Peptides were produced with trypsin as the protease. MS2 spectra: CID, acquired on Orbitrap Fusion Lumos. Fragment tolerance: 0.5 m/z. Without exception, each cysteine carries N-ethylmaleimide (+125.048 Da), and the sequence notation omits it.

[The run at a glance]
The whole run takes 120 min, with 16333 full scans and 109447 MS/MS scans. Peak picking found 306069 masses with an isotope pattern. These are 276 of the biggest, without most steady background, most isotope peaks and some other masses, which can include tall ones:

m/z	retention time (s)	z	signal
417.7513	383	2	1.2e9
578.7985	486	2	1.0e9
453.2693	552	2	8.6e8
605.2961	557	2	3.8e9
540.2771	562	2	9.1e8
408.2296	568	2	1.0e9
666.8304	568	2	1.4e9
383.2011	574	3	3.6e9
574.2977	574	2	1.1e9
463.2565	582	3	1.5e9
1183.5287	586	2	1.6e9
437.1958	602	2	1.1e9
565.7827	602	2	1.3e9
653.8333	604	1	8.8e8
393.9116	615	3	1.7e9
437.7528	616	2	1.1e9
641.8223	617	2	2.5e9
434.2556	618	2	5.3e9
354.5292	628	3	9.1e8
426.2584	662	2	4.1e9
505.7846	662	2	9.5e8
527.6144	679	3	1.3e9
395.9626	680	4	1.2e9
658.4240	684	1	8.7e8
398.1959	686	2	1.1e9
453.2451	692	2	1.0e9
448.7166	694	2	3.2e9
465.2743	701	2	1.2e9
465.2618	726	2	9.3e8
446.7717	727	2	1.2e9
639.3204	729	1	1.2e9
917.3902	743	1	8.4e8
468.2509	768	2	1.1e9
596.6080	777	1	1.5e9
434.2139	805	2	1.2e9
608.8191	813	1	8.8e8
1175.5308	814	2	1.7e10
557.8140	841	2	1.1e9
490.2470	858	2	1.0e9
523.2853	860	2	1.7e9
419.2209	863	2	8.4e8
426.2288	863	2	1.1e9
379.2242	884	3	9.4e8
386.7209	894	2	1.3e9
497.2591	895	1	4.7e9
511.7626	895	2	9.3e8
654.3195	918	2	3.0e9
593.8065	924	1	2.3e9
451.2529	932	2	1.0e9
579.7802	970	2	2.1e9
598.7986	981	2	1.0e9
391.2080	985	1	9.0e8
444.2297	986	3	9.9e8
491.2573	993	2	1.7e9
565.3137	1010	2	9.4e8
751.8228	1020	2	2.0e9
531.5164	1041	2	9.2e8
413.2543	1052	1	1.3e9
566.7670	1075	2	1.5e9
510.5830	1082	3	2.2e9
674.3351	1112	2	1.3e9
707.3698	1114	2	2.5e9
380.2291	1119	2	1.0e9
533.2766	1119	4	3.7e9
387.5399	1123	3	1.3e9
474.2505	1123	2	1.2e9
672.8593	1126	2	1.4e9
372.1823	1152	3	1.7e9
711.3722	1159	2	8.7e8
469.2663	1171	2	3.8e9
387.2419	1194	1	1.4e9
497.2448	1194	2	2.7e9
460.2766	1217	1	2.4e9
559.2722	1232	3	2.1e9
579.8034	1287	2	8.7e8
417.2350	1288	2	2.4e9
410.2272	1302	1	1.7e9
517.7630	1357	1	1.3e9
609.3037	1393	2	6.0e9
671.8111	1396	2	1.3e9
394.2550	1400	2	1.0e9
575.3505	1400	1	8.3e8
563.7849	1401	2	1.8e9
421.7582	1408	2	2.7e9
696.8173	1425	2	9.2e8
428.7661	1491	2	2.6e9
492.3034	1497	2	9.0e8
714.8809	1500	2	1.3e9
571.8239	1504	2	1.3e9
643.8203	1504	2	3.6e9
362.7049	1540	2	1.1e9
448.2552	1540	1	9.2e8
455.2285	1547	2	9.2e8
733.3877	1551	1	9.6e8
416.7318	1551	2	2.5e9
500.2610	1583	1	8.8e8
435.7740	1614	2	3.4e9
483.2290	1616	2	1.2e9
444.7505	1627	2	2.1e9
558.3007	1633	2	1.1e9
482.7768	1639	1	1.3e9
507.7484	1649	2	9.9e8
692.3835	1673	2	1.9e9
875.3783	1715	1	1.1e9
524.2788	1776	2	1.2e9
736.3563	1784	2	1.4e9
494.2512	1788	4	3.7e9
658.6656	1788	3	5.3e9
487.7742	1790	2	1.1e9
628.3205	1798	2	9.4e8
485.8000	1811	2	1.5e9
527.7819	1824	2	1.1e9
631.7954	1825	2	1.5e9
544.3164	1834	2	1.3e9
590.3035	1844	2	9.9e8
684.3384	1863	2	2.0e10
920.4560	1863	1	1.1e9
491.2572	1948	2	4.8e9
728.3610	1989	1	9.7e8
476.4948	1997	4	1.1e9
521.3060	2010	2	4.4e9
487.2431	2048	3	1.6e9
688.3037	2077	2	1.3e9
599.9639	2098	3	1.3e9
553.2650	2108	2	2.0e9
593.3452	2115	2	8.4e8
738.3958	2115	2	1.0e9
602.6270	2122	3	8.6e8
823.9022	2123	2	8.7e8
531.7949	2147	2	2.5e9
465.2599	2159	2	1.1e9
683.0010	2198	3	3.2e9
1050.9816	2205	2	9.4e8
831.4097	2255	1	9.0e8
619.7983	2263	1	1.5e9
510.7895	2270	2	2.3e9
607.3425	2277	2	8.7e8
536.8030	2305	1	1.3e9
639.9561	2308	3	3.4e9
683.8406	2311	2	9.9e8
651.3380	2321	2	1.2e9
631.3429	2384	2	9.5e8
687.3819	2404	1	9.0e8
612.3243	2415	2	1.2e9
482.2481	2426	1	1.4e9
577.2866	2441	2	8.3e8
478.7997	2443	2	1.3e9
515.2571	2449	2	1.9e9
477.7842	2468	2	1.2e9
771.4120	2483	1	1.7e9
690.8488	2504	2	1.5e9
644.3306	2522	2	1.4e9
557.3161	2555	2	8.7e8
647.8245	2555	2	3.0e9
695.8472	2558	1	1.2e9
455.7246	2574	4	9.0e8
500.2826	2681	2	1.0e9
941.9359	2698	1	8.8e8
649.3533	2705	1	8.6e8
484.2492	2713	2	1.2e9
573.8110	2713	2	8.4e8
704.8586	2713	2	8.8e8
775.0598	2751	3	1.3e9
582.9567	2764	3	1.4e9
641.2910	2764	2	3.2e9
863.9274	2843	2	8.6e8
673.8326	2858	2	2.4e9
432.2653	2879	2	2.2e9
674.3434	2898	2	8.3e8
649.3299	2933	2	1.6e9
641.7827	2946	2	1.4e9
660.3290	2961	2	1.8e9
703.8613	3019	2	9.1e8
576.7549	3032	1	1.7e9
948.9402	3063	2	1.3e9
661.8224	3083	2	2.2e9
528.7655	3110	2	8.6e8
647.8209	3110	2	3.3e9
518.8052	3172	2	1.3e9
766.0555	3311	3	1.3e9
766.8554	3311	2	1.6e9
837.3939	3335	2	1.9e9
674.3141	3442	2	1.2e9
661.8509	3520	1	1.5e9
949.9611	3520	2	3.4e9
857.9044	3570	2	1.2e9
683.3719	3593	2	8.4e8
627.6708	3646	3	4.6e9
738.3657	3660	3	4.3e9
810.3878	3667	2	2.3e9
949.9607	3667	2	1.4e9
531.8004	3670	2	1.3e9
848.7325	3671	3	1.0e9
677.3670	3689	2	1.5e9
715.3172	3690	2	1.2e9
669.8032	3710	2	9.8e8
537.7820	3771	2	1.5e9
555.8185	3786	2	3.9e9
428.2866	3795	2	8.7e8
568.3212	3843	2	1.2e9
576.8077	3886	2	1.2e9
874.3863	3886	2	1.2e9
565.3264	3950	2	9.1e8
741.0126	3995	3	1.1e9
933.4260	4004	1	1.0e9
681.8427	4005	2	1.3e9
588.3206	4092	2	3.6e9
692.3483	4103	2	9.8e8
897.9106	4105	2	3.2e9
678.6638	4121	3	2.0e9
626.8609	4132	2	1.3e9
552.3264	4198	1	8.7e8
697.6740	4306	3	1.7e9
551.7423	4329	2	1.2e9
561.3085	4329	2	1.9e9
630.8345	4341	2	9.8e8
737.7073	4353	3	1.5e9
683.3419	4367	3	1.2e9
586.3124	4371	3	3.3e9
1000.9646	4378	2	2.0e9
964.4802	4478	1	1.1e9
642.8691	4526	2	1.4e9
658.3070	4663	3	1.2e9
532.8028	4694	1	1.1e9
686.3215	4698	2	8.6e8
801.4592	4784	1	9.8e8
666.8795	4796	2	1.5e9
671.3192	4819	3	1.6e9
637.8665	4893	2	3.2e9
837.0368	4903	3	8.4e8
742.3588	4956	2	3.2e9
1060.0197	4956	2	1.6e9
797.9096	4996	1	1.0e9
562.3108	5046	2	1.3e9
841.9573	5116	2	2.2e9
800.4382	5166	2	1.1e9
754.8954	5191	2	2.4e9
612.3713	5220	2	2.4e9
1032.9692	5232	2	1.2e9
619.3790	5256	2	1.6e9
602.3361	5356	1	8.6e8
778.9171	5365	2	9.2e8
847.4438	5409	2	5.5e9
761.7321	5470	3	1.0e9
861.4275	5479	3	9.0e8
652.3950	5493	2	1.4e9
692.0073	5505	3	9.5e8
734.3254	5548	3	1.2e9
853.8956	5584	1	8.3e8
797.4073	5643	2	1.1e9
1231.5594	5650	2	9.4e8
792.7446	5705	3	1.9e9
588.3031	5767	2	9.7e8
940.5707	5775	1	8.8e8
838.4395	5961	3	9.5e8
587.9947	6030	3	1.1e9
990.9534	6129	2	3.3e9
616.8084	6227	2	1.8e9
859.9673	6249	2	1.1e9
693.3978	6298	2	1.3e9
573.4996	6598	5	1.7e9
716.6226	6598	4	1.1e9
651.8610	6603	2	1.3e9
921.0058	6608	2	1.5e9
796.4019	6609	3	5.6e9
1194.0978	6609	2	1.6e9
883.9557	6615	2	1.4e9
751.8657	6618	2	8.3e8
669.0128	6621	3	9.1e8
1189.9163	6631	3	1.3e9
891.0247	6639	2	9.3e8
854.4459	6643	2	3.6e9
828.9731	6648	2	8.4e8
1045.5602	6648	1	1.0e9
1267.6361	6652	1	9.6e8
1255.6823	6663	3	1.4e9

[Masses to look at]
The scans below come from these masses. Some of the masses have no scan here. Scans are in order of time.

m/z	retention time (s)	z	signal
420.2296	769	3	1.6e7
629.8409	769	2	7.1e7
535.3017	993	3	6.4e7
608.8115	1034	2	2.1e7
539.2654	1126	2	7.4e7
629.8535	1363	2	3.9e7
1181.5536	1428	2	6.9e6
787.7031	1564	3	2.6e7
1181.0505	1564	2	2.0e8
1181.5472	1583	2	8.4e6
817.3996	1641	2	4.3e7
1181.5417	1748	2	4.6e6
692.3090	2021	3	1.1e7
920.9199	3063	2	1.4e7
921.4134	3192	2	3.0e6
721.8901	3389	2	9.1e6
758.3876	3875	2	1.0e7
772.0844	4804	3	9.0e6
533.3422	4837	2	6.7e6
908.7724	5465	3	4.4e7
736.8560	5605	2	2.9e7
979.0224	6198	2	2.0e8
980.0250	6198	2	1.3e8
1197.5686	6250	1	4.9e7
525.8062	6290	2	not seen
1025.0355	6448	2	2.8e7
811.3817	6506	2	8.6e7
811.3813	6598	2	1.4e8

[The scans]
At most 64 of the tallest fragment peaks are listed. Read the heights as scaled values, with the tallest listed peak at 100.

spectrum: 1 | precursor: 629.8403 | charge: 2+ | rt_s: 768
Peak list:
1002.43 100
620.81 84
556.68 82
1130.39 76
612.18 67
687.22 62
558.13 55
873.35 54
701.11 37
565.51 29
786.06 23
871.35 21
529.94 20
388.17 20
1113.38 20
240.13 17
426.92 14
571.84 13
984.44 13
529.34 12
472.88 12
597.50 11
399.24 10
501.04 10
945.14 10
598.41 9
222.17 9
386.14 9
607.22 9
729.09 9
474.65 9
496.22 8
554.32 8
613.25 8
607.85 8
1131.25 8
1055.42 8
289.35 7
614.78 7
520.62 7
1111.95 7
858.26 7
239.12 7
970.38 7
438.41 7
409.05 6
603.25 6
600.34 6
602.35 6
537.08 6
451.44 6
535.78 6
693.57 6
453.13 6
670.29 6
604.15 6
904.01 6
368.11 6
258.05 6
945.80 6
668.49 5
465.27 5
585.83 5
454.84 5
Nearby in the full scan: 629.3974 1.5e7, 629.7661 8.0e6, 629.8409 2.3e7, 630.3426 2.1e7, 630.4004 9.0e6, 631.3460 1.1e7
Matched peaks:
- y9, 1002.43
- parent-H2O^2, 620.81
- y10, 1130.39
- y6, 687.22
- y5, 558.13
- y8, 873.35
- b6, 701.11
- y10^2, 565.51
- y7, 786.06
- b8, 871.35
- y3, 388.17
- y10-NH3, 1113.38
- b2-NH3, 240.13
- b4, 472.88
- y4, 501.04
- b3, 386.14
- y10+i, 1131.25
- b2-H2O, 239.12
- b9, 970.38
- y6-NH3, 670.29
- b3-H2O, 368.11
First choice: KQESVEGLVNR
Estimated probability: 99%

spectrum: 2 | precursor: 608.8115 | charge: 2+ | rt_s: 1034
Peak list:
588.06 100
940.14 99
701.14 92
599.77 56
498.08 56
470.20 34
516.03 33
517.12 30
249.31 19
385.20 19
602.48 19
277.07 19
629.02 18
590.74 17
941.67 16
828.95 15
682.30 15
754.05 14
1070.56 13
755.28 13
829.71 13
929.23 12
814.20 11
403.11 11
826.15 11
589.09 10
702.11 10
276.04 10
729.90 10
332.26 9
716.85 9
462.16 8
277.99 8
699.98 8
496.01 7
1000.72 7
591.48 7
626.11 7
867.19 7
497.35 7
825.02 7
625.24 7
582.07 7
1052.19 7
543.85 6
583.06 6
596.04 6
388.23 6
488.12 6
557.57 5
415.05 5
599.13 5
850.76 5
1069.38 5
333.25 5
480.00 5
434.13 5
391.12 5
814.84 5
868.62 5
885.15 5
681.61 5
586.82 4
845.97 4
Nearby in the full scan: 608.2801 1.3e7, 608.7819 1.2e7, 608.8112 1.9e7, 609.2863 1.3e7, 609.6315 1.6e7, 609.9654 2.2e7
Matched peaks:
- y6, 588.06
- y7, 701.14
- parent-H2O^2, 599.77
- b5-H2O, 498.08
- b5, 516.03
- b6, 629.02
- b7-H2O, 682.30
- b11 or y11-NH3, 1070.56
- y9, 929.23
- b8 or y8, 814.20
- y4 or b4, 403.11
- y6+i, 589.09
- y7+i, 702.11
- y3, 332.26
- b7, 699.98
- b9-H2O, 867.19
- b11-H2O, 1052.19
- a5, 488.12
- y11-H2O, 1069.38
- b9, 885.15
First choice: ESADIIANAGQK
Estimated probability: 99%

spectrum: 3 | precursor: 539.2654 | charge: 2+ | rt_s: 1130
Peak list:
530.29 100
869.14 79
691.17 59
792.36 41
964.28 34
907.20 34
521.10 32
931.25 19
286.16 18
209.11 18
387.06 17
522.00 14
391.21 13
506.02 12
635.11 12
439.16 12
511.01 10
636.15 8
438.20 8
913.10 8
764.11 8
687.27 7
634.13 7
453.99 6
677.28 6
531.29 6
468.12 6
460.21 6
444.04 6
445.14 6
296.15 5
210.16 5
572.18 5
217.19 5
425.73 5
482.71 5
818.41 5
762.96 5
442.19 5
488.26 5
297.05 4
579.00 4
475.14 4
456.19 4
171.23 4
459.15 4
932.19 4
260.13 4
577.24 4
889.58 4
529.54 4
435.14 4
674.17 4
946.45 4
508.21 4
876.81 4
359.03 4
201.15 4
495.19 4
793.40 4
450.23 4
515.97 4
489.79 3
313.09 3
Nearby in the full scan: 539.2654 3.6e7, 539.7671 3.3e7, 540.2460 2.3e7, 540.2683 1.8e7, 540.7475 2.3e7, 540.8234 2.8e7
Matched peaks:
- parent-H2O^2, 530.29
- y6, 691.17
- y7, 792.36
- y9, 964.28
- y8, 907.20
- b9, 931.25
- b3, 286.16
- b4, 387.06
- y3, 391.21
- y4, 506.02
- b9-H2O, 913.10
- b7, 687.27
- y5, 634.13
- b5, 444.04
- b6, 572.18
- b9+i, 932.19
- y2, 260.13
- y6-NH3, 674.17
- a4, 359.03
- y7+i, 793.40
First choice: LGDTGQDMIK
Estimated probability: 99%

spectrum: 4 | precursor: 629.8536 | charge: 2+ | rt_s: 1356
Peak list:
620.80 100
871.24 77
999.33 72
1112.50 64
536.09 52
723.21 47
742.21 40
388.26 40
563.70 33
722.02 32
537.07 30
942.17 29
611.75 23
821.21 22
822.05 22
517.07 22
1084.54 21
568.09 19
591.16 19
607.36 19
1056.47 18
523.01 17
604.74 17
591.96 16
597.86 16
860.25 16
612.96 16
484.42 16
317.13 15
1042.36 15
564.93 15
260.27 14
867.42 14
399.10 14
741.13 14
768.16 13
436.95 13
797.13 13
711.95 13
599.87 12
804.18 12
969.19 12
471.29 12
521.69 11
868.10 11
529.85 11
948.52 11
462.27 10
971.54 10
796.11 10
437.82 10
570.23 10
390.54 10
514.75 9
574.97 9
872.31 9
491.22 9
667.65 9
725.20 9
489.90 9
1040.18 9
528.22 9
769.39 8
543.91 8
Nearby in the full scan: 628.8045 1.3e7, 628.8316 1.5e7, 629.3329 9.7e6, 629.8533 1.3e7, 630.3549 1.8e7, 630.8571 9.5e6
Matched peaks:
- parent-H2O^2, 620.80
- b7, 871.24
- b9, 999.33
- b10, 1112.50
- b6, 742.21
- y4, 388.26
- b8, 942.17
- y5, 517.07
- y8, 860.25
- y3, 317.13
- b3, 399.10
- b7+i, 872.31
- b6-NH3, 725.20
First choice: RLETIEEAGLK
Estimated probability: 99%

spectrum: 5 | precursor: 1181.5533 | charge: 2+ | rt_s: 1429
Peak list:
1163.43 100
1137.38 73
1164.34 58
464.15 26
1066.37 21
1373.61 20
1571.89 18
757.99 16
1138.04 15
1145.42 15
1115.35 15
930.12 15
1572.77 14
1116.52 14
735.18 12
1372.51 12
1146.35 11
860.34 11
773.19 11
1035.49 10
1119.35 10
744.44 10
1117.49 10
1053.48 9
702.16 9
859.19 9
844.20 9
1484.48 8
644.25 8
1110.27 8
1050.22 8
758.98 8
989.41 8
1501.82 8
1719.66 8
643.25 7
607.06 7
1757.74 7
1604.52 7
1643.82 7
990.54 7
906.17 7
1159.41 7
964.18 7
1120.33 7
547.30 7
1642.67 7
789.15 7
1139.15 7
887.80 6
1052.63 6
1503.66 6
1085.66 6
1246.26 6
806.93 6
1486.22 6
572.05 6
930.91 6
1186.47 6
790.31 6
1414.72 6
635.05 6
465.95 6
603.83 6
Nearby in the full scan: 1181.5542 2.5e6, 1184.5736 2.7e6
Matched peaks:
- y14, 1373.61
- b7-NH3, 773.19
- b6-NH3, 702.16
- y8, 859.19
- b8-NH3, 844.20
- b9, 989.41
- y15, 1501.82
- b17, 1719.66
- y6, 643.25
- y18, 1757.74
- b16, 1604.52
- b15, 1503.66
- b14-H2O, 1414.72
First choice: LYEQANAAQGEAGQ(deam)ATDAQEAPK
Estimated probability: 60%
Lower-ranked matches: LYEQANAAQGEAGQATDAQEAPK via the M+1 peak (prob. 20%); LYEQANAAQ(deam)GEAGQATDAQEAPK (prob. 10%)
Deamidation and a 13C precursor both add about 1 Da.

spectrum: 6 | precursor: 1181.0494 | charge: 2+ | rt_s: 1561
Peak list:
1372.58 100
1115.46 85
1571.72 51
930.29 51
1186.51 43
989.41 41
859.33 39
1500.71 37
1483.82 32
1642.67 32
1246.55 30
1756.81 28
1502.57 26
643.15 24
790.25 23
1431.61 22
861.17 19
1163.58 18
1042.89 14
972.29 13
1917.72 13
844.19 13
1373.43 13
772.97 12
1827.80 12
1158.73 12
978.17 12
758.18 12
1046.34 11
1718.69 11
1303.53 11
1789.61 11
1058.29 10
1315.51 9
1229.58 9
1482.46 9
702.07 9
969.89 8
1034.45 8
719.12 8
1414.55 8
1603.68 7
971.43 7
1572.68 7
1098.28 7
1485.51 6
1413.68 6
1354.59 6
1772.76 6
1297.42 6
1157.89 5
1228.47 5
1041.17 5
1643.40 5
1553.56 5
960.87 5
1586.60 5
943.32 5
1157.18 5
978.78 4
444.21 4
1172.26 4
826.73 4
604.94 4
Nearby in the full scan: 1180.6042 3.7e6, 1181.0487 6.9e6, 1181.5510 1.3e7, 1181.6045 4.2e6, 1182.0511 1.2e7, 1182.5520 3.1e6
Matched peaks:
- y14, 1372.58
- y11, 1115.46
- y16, 1571.72
- y9, 930.29
- y12, 1186.51
- b9, 989.41
- y8, 859.33
- y15, 1500.71
- y17, 1642.67
- b12, 1246.55
- y18, 1756.81
- b15, 1502.57
- y6, 643.15
- b7, 790.25
- b14, 1431.61
- b8, 861.17
- y21^2, 1042.89
- b9-NH3, 972.29
- b19, 1917.72
- b8-NH3, 844.19
- y14+i, 1373.43
- y19, 1827.80
- y7, 758.18
- b10, 1046.34
- b17, 1718.69
- b13, 1303.53
- b18, 1789.61
- y10, 1058.29
- y13, 1315.51
- b14-NH3, 1414.55
- b16, 1603.68
- b9-H2O, 971.43
- y16+i, 1572.68
- b15-NH3, 1485.51
- b14-H2O, 1413.68
- y14-H2O, 1354.59
- b18-NH3, 1772.76
- y13-H2O, 1297.42
- b12-H2O, 1228.47
- y16-H2O, 1553.56
- b16-NH3, 1586.60
- y4, 444.21
First choice: LYEQANAAQGEAGQATDAQEAPK
Estimated probability: 99%

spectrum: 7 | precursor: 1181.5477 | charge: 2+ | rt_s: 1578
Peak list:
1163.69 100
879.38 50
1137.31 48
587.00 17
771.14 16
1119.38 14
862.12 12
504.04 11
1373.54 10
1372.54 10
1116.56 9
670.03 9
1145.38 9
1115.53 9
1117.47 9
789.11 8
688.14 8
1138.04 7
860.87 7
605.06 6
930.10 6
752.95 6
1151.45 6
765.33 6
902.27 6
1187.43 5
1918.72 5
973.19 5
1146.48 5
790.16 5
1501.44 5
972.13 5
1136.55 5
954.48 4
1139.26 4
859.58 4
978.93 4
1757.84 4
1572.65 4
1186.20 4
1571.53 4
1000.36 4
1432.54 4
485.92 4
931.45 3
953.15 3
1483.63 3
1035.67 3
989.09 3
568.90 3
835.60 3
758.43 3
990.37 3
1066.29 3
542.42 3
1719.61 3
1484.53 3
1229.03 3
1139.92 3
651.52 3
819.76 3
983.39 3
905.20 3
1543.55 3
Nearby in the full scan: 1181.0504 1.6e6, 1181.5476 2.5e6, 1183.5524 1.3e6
Matched peaks:
- y18^2, 879.38
- b5-H2O, 587.00
- y14, 1373.54
- y11, 1116.56
- b5, 605.06
- y12, 1187.43
- b19, 1918.72
- y15, 1501.44
- y20^2, 978.93
- y18, 1757.84
- b14, 1432.54
- y15-H2O, 1483.63
- y7, 758.43
- b17, 1719.61
First choice: LYEQANAAQGEAGQ(deam)ATDAQEAPK
Estimated probability: 65%
Lower-ranked matches: LYEQANAAQ(deam)GEAGQATDAQEAPK (prob. 25%)
Too few site-determining ions to place the modification firmly.

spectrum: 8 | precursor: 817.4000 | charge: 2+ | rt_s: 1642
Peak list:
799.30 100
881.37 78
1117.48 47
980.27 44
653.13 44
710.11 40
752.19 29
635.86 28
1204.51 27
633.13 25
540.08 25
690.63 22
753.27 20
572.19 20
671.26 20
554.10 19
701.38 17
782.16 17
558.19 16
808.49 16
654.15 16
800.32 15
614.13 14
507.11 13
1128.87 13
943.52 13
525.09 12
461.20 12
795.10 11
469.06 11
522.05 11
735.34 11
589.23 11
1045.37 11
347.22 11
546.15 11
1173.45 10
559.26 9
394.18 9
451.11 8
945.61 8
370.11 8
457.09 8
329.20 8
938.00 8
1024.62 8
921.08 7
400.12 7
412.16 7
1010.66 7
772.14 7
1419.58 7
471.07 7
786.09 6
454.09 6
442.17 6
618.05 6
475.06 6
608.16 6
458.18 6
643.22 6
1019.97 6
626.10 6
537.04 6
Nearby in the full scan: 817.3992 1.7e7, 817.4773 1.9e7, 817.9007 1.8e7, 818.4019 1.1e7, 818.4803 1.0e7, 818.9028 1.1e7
Matched peaks:
- y7, 881.37
- y9, 1117.48
- y8, 980.27
- y11^2, 653.13
- y12^2, 710.11
- y6, 752.19
- y10, 1204.51
- y5-NH3, 572.19
- y12-H2O^2, 701.38
- parent-H2O^2, 808.49
- y4, 461.20
- b7-H2O or y6-NH3, 735.34
- y5, 589.23
- b9, 1045.37
- b10, 1173.45
- b3, 329.20
- b4-H2O, 412.16
- y12, 1419.58
- a6, 626.10
First choice: TINTSHVEYQTANR
Estimated probability: 99%

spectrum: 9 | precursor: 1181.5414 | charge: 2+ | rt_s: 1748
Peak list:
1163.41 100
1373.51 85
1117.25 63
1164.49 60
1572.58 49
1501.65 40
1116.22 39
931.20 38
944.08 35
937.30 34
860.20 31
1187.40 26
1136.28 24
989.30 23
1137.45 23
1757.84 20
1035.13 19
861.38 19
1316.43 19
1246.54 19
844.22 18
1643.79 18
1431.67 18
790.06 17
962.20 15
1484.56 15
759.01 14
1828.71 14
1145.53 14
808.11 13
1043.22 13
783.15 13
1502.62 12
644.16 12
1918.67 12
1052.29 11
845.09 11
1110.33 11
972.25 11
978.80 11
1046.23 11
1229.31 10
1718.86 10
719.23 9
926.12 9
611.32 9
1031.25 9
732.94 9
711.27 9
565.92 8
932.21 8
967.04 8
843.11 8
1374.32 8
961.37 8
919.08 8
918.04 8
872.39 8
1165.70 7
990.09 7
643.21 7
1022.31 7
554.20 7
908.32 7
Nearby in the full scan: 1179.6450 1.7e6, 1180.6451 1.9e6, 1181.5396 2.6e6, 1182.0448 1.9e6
Against scan 6, the neutral mass is about 0.98 Da heavier. The peaks in common include scan 6's b7, b9, b10, b12, b14 and b17.
Matched peaks:
- y14, 1373.51
- y16, 1572.58
- y15, 1501.65
- y11, 1116.22
- y9, 931.20
- y8, 860.20
- y12, 1187.40
- b9, 989.30
- y18, 1757.84
- y13, 1316.43
- b12, 1246.54
- b8-NH3, 844.22
- y17, 1643.79
- b14, 1431.67
- b7, 790.06
- b15-H2O or y15-NH3, 1484.56
- y7, 759.01
- y19, 1828.71
- y6, 644.16
- b19, 1918.67
- b8-NH3+i, 845.09
- b9-NH3, 972.25
- y20^2, 978.80
- b10, 1046.23
- b12-NH3, 1229.31
- b17, 1718.86
- b6, 719.23
- y9+i, 932.21
- b8-H2O or y8-NH3, 843.11
- y14+i, 1374.32
- a9, 961.37
First choice: LYEQANAAQGEAGQATDAQ(deam)EAPK
Estimated probability: 95%

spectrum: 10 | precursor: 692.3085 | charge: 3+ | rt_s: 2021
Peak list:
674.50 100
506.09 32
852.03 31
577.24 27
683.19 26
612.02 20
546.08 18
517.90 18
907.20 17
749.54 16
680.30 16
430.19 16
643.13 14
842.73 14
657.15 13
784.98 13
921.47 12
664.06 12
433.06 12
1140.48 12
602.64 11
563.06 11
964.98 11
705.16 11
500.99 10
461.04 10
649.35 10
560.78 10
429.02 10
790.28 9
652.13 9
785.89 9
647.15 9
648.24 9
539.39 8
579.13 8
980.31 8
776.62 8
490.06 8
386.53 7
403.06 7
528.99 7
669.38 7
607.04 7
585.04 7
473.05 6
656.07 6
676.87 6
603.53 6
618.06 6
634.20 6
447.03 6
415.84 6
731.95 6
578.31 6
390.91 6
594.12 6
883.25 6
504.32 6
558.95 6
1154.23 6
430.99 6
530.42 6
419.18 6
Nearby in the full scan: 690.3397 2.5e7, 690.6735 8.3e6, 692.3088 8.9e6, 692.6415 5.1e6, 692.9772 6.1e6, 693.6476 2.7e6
Matched peaks:
- y4, 506.09
- y7, 852.03
- y5, 577.24
- b16^2, 907.20
- y11^2, 643.13
- b15^2, 842.73
- b8, 921.47
- b17^2, 964.98
- y6, 705.16
- b8^2, 461.04
- b7, 790.28
- b10-H2O^2, 539.39
- y8, 980.31
- b5, 618.06
- y5+i, 578.31
- b4, 504.32
First choice: REAFNTAMSSQFQADEDK
Estimated probability: 99%

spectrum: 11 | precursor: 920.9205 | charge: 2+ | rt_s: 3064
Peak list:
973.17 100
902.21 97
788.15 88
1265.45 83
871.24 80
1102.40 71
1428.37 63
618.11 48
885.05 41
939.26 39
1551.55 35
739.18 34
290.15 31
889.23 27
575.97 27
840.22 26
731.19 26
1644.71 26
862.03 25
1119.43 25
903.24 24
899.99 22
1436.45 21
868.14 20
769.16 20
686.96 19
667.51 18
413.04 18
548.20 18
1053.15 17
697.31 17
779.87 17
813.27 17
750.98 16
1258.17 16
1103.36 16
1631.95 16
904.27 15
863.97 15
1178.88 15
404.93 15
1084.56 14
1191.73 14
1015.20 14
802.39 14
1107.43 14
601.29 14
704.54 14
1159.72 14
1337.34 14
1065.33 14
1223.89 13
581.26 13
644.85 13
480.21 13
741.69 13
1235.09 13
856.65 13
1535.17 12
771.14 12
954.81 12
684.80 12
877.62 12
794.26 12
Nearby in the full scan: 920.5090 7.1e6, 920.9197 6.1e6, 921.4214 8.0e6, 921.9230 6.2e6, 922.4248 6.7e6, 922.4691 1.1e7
Matched peaks:
- y9, 973.17
- y8, 902.21
- y7, 788.15
- y11, 1265.45
- y15^2, 871.24
- y10, 1102.40
- y12, 1428.37
- y5, 618.11
- b8, 939.26
- b14, 1551.55
- b6, 739.18
- y2, 290.15
- b5, 575.97
- a7, 840.22
- y6, 731.19
- y14, 1644.71
- y8+i, 903.24
- b13, 1436.45
- b7, 868.14
- b4, 413.04
- a5, 548.20
- b9, 1053.15
- y10+i, 1103.36
- y3, 404.93
- b12, 1337.34
- y7-NH3, 771.14
First choice: VPTDYYEANGLNVDDR
Estimated probability: 99%

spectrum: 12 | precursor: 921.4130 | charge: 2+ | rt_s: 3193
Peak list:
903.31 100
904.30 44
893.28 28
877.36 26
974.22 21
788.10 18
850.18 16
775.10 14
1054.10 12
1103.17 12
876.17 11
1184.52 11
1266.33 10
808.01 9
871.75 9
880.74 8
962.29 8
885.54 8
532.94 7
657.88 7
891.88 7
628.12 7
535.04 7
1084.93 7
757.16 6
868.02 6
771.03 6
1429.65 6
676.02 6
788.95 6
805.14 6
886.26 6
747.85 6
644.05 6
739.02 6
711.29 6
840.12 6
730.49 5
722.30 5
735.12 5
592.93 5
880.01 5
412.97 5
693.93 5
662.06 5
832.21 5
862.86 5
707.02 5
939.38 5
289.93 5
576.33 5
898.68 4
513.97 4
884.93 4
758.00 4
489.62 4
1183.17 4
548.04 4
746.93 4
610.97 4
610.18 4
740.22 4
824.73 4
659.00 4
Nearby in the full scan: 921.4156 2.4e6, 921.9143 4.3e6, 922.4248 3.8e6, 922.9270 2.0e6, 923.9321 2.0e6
Compared with scan 11, this peptide measures about 0.99 Da heavier. Recurring here: scan 11's b4, b6, b7, b8, y2 and y7.
Matched peaks:
- y8, 903.31
- y8+i, 904.30
- y9, 974.22
- y7, 788.10
- b7-H2O, 850.18
- b9, 1054.10
- y10, 1103.17
- y11, 1266.33
- y15^2, 871.75
- b7, 868.02
- y7+i, 788.95
- y8-NH3, 886.26
- b6, 739.02
- a7, 840.12
- b4, 412.97
- b8, 939.38
- y2, 289.93
- a5, 548.04
First choice: VPTDYYEAN(deam)GLNVDDR
Estimated probability: 98%

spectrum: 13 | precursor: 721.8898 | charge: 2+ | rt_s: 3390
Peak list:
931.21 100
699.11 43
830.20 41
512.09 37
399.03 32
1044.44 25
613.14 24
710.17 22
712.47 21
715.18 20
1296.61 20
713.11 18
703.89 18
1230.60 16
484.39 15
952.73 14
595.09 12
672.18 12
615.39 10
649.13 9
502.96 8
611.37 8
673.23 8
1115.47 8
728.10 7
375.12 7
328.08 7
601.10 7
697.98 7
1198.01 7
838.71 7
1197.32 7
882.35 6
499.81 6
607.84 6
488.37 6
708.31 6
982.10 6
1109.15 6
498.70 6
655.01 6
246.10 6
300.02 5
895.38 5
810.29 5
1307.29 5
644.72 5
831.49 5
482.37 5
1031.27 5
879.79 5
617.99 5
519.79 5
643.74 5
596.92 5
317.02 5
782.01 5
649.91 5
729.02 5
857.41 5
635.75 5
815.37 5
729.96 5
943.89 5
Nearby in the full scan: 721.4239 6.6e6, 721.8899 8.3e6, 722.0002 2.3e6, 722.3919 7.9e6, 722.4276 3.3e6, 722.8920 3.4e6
Matched peaks:
- y9, 931.21
- y8, 830.20
- b5, 512.09
- b4, 399.03
- y10, 1044.44
- b6, 613.14
- b7-H2O, 710.17
- parent-H2O^2, 712.47
- y7, 715.18
- b13, 1296.61
- y12, 1230.60
- b6-H2O, 595.09
- y13^2, 672.18
- y5, 502.96
- y11, 1115.47
- b7, 728.10
- y6-NH3, 601.10
- b12, 1197.32
- y2, 246.10
- a3, 300.02
- y6, 617.99
First choice: VIDALTDPDTGVVK
Estimated probability: 99%

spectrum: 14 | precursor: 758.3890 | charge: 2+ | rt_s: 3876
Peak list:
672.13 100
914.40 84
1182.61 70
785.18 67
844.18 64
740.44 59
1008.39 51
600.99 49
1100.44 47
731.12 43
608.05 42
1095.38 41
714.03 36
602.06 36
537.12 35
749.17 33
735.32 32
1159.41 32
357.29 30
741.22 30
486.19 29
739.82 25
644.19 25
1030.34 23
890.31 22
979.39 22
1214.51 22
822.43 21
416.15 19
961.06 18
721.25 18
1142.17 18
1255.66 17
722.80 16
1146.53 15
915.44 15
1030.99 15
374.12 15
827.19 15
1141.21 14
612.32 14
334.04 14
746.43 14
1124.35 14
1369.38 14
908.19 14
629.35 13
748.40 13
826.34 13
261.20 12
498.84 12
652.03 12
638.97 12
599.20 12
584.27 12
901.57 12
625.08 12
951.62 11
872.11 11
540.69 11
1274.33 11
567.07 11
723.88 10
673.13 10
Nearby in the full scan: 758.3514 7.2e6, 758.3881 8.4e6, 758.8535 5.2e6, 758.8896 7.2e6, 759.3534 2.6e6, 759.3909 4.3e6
Matched peaks:
- y12, 1182.61
- y10, 1008.39
- y6, 608.05
- y11, 1095.38
- y5, 537.12
- parent-H2O^2, 749.17
- b9-H2O, 890.31
- b10, 979.39
- y8, 822.43
- y7, 721.25
- y4, 374.12
- b3, 334.04
- b11-H2O, 1124.35
- b14, 1369.38
- b9, 908.19
First choice: YGLSSGETLAYIGGK
Estimated probability: 99%

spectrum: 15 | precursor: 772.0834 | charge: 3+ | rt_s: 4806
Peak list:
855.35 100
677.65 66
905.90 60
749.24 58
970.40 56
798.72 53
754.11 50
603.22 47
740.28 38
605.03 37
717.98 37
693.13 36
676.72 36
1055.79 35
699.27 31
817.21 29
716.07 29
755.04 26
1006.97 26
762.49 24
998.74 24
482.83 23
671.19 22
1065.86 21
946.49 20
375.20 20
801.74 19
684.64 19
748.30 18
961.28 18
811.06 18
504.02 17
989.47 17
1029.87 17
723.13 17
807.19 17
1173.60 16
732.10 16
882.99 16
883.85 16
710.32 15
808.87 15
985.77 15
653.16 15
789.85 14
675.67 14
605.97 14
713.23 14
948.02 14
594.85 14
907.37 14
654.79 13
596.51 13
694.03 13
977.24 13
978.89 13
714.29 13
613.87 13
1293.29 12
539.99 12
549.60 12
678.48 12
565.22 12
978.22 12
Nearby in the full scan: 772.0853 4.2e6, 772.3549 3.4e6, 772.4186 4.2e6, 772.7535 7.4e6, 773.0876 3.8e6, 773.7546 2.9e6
Matched peaks:
- b16^2, 855.35
- b17^2, 905.90
- b14^2, 749.24
- b18^2, 970.40
- b15^2, 798.72
- b12^2, 603.22
- b14-H2O^2, 740.28
- y6, 605.03
- y7, 717.98
- b20^2, 1055.79
- y8, 817.21
- b19^2, 998.74
- b10^2, 482.83
- y9 or b10-H2O, 946.49
- b13^2, 684.64
- y5, 504.02
- b7, 723.13
- b15-H2O^2, 789.85
- y12^2 or b13-H2O^2, 675.67
- y6+i, 605.97
- b9, 907.37
First choice: RPGVVTLPSGLQYEVITEGNGK
Estimated probability: 99%

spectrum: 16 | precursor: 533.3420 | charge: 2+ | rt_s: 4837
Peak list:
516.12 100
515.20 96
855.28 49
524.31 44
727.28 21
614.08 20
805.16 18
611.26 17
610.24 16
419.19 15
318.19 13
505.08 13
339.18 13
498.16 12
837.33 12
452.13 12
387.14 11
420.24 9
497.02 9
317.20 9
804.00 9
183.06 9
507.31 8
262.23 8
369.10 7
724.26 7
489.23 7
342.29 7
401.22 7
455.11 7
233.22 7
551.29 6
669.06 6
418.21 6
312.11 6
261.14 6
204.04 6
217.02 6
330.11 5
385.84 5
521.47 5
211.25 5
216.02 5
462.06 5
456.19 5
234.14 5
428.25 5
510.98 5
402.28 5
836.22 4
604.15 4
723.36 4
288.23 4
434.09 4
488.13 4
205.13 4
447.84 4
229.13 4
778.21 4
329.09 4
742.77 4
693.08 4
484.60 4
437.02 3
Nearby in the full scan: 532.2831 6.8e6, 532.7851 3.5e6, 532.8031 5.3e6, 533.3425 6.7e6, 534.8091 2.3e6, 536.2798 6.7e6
Matched peaks:
- y4, 515.20
- y7, 855.28
- parent-H2O^2, 524.31
- y6, 727.28
- y5, 614.08
- b3, 339.18
- y4-NH3, 498.16
- b4, 452.13
- a2, 183.06
- y3, 401.22
- b5, 551.29
- y2, 288.23
- b4-H2O, 434.09
- b7, 778.21
First choice: PIQLVNILR
Estimated probability: 80%
Lower-ranked matches: PILQVINIR (prob. 20%)
More than one peptide fits the precursor and some of the fragments.

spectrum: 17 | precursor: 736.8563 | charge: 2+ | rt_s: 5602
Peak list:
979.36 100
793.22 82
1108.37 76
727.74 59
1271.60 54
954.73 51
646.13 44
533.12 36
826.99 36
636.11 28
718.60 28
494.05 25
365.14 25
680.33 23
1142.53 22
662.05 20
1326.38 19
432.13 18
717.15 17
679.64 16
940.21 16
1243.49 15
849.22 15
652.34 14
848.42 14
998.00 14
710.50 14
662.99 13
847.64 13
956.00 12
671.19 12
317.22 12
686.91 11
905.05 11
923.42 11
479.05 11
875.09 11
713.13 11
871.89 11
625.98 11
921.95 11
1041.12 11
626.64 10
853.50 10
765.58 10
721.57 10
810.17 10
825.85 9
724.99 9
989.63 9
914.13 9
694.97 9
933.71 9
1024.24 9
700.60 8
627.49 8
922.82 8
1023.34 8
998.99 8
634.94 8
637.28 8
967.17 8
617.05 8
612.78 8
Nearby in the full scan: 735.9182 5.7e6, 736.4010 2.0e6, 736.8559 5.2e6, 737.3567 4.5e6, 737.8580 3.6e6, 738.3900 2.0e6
Matched peaks:
- y8, 979.36
- y7, 793.22
- y9, 1108.37
- parent-H2O^2, 727.74
- y10, 1271.60
- y6, 646.13
- y5, 533.12
- b6, 826.99
- y10^2, 636.11
- b4, 494.05
- b3, 365.14
- b5-H2O, 662.05
- b11, 1326.38
- y4, 432.13
- y11^2, 679.64
- b7, 940.21
- y3, 317.22
- b8, 1041.12
- b6-NH3, 810.17
- b8-NH3, 1024.24
- b8-H2O, 1023.34
First choice: NSYEWFLTDGLK
Estimated probability: 99%

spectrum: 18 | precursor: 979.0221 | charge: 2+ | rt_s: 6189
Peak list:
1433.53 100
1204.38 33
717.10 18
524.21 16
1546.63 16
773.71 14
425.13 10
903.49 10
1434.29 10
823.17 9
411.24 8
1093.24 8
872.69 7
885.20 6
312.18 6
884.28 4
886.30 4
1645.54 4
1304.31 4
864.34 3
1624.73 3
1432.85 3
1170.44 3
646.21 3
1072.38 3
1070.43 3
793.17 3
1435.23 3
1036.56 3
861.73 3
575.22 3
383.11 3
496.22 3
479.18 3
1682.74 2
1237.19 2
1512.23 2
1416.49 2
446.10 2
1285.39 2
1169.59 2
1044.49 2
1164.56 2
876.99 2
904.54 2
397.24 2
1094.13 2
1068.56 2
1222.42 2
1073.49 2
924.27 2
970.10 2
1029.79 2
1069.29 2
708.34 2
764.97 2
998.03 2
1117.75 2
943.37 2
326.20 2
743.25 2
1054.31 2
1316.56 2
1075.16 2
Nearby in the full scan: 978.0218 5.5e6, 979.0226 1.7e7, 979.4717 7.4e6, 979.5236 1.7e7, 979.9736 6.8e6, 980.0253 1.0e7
Matched peaks:
- y13, 1433.53
- y11-H2O, 1204.38
- y13^2, 717.10
- b5, 524.21
- y14, 1546.63
- y14^2, 773.71
- b9-H2O, 903.49
- y15^2, 823.17
- b4, 411.24
- b3, 312.18
- b8, 864.34
- b15, 1624.73
- y6, 646.21
- y7, 793.17
- y5, 575.22
- a4, 383.11
- a5, 496.22
- y13-NH3, 1416.49
- y4, 446.10
- b11, 1164.56
- b9-H2O+i, 904.54
First choice: VLVVLPNEGNEFAELSAR
Estimated probability: 99%

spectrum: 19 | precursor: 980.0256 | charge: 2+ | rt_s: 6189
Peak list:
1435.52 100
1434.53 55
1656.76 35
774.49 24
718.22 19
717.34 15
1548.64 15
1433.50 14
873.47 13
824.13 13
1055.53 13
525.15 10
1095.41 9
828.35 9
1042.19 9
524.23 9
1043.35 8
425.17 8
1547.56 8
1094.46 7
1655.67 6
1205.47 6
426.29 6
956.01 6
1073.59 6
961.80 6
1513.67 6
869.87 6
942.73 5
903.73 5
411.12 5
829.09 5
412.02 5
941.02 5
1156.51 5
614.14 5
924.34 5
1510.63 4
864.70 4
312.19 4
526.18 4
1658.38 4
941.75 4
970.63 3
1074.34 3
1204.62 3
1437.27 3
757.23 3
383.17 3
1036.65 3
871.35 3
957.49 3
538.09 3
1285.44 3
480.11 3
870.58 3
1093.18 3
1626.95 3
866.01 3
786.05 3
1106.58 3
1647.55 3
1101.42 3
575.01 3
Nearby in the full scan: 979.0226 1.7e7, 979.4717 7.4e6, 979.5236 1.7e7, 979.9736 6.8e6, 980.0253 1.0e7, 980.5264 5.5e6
Matched peaks:
- y13, 1434.53
- y14^2, 774.49
- b7-NH3 or y13^2, 718.22
- b7-H2O, 717.34
- y16^2, 873.47
- y15^2, 824.13
- b5, 524.23
- y14, 1547.56
- y10, 1094.46
- y11-H2O, 1205.47
- b4, 411.12
- b3, 312.19
- parent-H2O^2, 970.63
- a4, 383.17
- b10, 1036.65
- y5, 575.01
First choice: VLVVLPNEGN(deam)EFAELSAR via the M+1 peak
Estimated probability: 35%
Lower-ranked matches: VLVVLPNEGNEFAELSAR via the M+2 peak (prob. 15%)
Deamidation and a 13C precursor both add about 1 Da.

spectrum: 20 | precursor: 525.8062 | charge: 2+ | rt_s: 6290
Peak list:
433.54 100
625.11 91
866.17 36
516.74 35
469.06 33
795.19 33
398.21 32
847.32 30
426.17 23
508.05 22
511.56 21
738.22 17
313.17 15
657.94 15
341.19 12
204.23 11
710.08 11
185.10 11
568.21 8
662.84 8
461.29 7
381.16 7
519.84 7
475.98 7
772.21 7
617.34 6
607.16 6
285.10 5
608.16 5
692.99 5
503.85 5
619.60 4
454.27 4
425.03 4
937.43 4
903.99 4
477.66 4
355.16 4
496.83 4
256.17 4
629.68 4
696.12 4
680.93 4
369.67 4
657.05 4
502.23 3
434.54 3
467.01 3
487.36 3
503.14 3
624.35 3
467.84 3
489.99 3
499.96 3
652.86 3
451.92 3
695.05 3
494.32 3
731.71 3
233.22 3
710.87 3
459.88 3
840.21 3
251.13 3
Matched peaks:
- y9^2, 433.54
- y6, 625.11
- y9, 866.17
- parent-H2O^2, 516.74
- y10^2, 469.06
- y8, 795.19
- y8^2, 398.21
- b9, 847.32
- b5, 426.17
- y7, 738.22
- b4 or y6^2, 313.17
- y3, 341.19
- y2, 204.23
- b8, 710.08
- b2, 185.10
- y5, 568.21
- a4, 285.10
- y4, 454.27
- y10, 937.43
- b3, 256.17
First choice: LAAGIGNIHGK
Estimated probability: 99%

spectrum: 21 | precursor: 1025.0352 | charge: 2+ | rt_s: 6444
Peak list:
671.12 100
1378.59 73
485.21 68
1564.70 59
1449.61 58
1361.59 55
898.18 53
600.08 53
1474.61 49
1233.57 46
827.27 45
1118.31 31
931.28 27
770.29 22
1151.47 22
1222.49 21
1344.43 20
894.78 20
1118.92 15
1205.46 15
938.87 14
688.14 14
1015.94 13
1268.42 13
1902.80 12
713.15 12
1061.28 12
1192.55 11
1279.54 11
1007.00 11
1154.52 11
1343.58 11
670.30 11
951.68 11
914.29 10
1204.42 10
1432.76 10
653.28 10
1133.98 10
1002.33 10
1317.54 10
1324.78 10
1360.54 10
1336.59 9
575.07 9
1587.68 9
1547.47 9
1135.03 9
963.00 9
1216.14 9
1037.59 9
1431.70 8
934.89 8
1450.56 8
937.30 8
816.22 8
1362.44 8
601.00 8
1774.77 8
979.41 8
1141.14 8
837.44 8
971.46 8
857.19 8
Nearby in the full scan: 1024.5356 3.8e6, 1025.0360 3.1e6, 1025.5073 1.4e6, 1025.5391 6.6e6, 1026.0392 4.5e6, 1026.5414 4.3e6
Matched peaks:
- b6-NH3, 671.12
- y4, 485.21
- b14, 1564.70
- b13, 1449.61
- y12, 1361.59
- y8, 898.18
- y5, 600.08
- y13, 1474.61
- y11, 1233.57
- y7, 827.27
- y10, 1118.31
- b8, 931.28
- b10, 1151.47
- b11, 1222.49
- y12-NH3, 1344.43
- y16^2, 894.78
- b11-NH3, 1205.46
- b6, 688.14
- parent-H2O^2, 1015.94
- b17, 1902.80
- y6, 713.15
- y9, 1061.28
- y12-H2O, 1343.58
- b6-H2O, 670.30
- y17^2, 951.68
- b8-NH3, 914.29
- b11-H2O, 1204.42
- b12, 1336.59
- b5, 575.07
- y14, 1587.68
- b14-NH3, 1547.47
- b13-H2O, 1431.70
- b13+i, 1450.56
- b7, 816.22
- y12+i, 1362.44
- y5+i, 601.00
- b16, 1774.77
- b9-NH3, 971.46
First choice: FLNSLIQDGYANIDPIQK
Estimated probability: 99%

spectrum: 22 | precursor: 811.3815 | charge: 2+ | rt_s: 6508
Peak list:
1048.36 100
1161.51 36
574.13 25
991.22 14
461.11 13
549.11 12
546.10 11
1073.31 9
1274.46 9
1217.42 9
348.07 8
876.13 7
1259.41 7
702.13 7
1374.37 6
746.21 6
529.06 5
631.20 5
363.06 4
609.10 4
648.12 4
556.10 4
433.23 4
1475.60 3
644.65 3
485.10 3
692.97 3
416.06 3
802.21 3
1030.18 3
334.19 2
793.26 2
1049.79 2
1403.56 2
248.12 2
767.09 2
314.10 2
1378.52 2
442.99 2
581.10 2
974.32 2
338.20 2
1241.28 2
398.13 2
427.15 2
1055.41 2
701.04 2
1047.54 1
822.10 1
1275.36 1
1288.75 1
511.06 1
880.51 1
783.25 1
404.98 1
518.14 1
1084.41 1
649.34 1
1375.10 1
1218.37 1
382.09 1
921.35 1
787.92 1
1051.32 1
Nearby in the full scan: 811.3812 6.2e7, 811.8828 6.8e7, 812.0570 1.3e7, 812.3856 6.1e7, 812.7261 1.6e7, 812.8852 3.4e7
Matched peaks:
- y8, 1048.36
- y9, 1161.51
- b5, 574.13
- y7, 991.22
- b4, 461.11
- y4, 549.11
- a5, 546.10
- b9, 1073.31
- y10, 1274.46
- b3, 348.07
- y6, 876.13
- b10, 1259.41
- y11^2, 702.13
- b11, 1374.37
- b7, 746.21
- y3, 363.06
- y5, 648.12
- b5-H2O, 556.10
- a4, 433.23
- b12, 1475.60
- parent-H2O^2, 802.21
- y8-H2O, 1030.18
- y11, 1403.56
- y2, 248.12
- y10+i, 1275.36
First choice: FAELLGDCVWDTK
Estimated probability: 99%

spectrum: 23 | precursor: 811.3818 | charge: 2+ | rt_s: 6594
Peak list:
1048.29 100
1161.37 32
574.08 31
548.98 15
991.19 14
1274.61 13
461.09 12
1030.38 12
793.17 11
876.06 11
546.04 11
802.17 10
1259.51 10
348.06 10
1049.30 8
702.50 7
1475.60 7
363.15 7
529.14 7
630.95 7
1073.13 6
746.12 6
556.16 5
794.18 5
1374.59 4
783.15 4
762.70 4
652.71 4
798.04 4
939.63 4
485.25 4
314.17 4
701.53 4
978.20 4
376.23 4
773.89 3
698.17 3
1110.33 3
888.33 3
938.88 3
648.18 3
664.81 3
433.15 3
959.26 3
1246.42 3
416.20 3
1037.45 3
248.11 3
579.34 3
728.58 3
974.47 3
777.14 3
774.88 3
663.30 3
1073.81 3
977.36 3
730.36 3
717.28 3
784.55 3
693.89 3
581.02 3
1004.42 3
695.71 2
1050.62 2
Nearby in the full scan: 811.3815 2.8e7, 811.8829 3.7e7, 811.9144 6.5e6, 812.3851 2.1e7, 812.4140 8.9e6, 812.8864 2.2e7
Same precursor as scan 22. Shared peaks include scan 22's y3, y4, y5, y6, y7, y8, y9 and y10.
Matched peaks:
- y8, 1048.29
- y9, 1161.37
- b5, 574.08
- y4, 548.98
- y7, 991.19
- y10, 1274.61
- b4, 461.09
- y8-H2O, 1030.38
- y6, 876.06
- a5, 546.04
- parent-H2O^2, 802.17
- b10, 1259.51
- b3, 348.06
- y8+i, 1049.30
- b12, 1475.60
- y3, 363.15
- b7, 746.12
- b5-H2O, 556.16
- b11, 1374.59
- y5, 648.18
- a4, 433.15
- y2, 248.11
First choice: FAELLGDCVWDTK
Estimated probability: 99%

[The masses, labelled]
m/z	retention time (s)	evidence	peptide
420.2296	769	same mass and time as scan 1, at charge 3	KQESVEGLVNR
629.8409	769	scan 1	KQESVEGLVNR
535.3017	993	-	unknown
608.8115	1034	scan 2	ESADIIANAGQK
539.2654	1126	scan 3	LGDTGQDMIK
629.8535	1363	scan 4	RLETIEEAGLK
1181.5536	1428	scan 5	LYEQANAAQGEAGQ(deam)ATDAQEAPK (uncertain)
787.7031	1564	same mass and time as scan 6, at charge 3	LYEQANAAQGEAGQATDAQEAPK
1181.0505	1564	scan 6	LYEQANAAQGEAGQATDAQEAPK
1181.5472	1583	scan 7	LYEQANAAQGEAGQ(deam)ATDAQEAPK (site uncertain)
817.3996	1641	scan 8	TINTSHVEYQTANR
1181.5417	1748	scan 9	LYEQANAAQGEAGQATDAQ(deam)EAPK
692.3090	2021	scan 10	REAFNTAMSSQFQADEDK
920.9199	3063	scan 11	VPTDYYEANGLNVDDR
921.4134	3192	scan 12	VPTDYYEAN(deam)GLNVDDR
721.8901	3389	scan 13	VIDALTDPDTGVVK
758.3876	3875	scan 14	YGLSSGETLAYIGGK
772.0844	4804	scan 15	RPGVVTLPSGLQYEVITEGNGK
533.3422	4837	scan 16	PIQLVNILR (uncertain)
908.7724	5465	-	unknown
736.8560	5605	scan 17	NSYEWFLTDGLK
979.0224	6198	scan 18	VLVVLPNEGNEFAELSAR
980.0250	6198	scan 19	VLVVLPNEGN(deam)EFAELSAR via the M+1 peak (only a guess)
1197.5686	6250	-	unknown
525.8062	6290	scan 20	LAAGIGNIHGK
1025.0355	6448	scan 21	FLNSLIQDGYANIDPIQK
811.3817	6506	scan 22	FAELLGDCVWDTK
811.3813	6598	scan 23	FAELLGDCVWDTK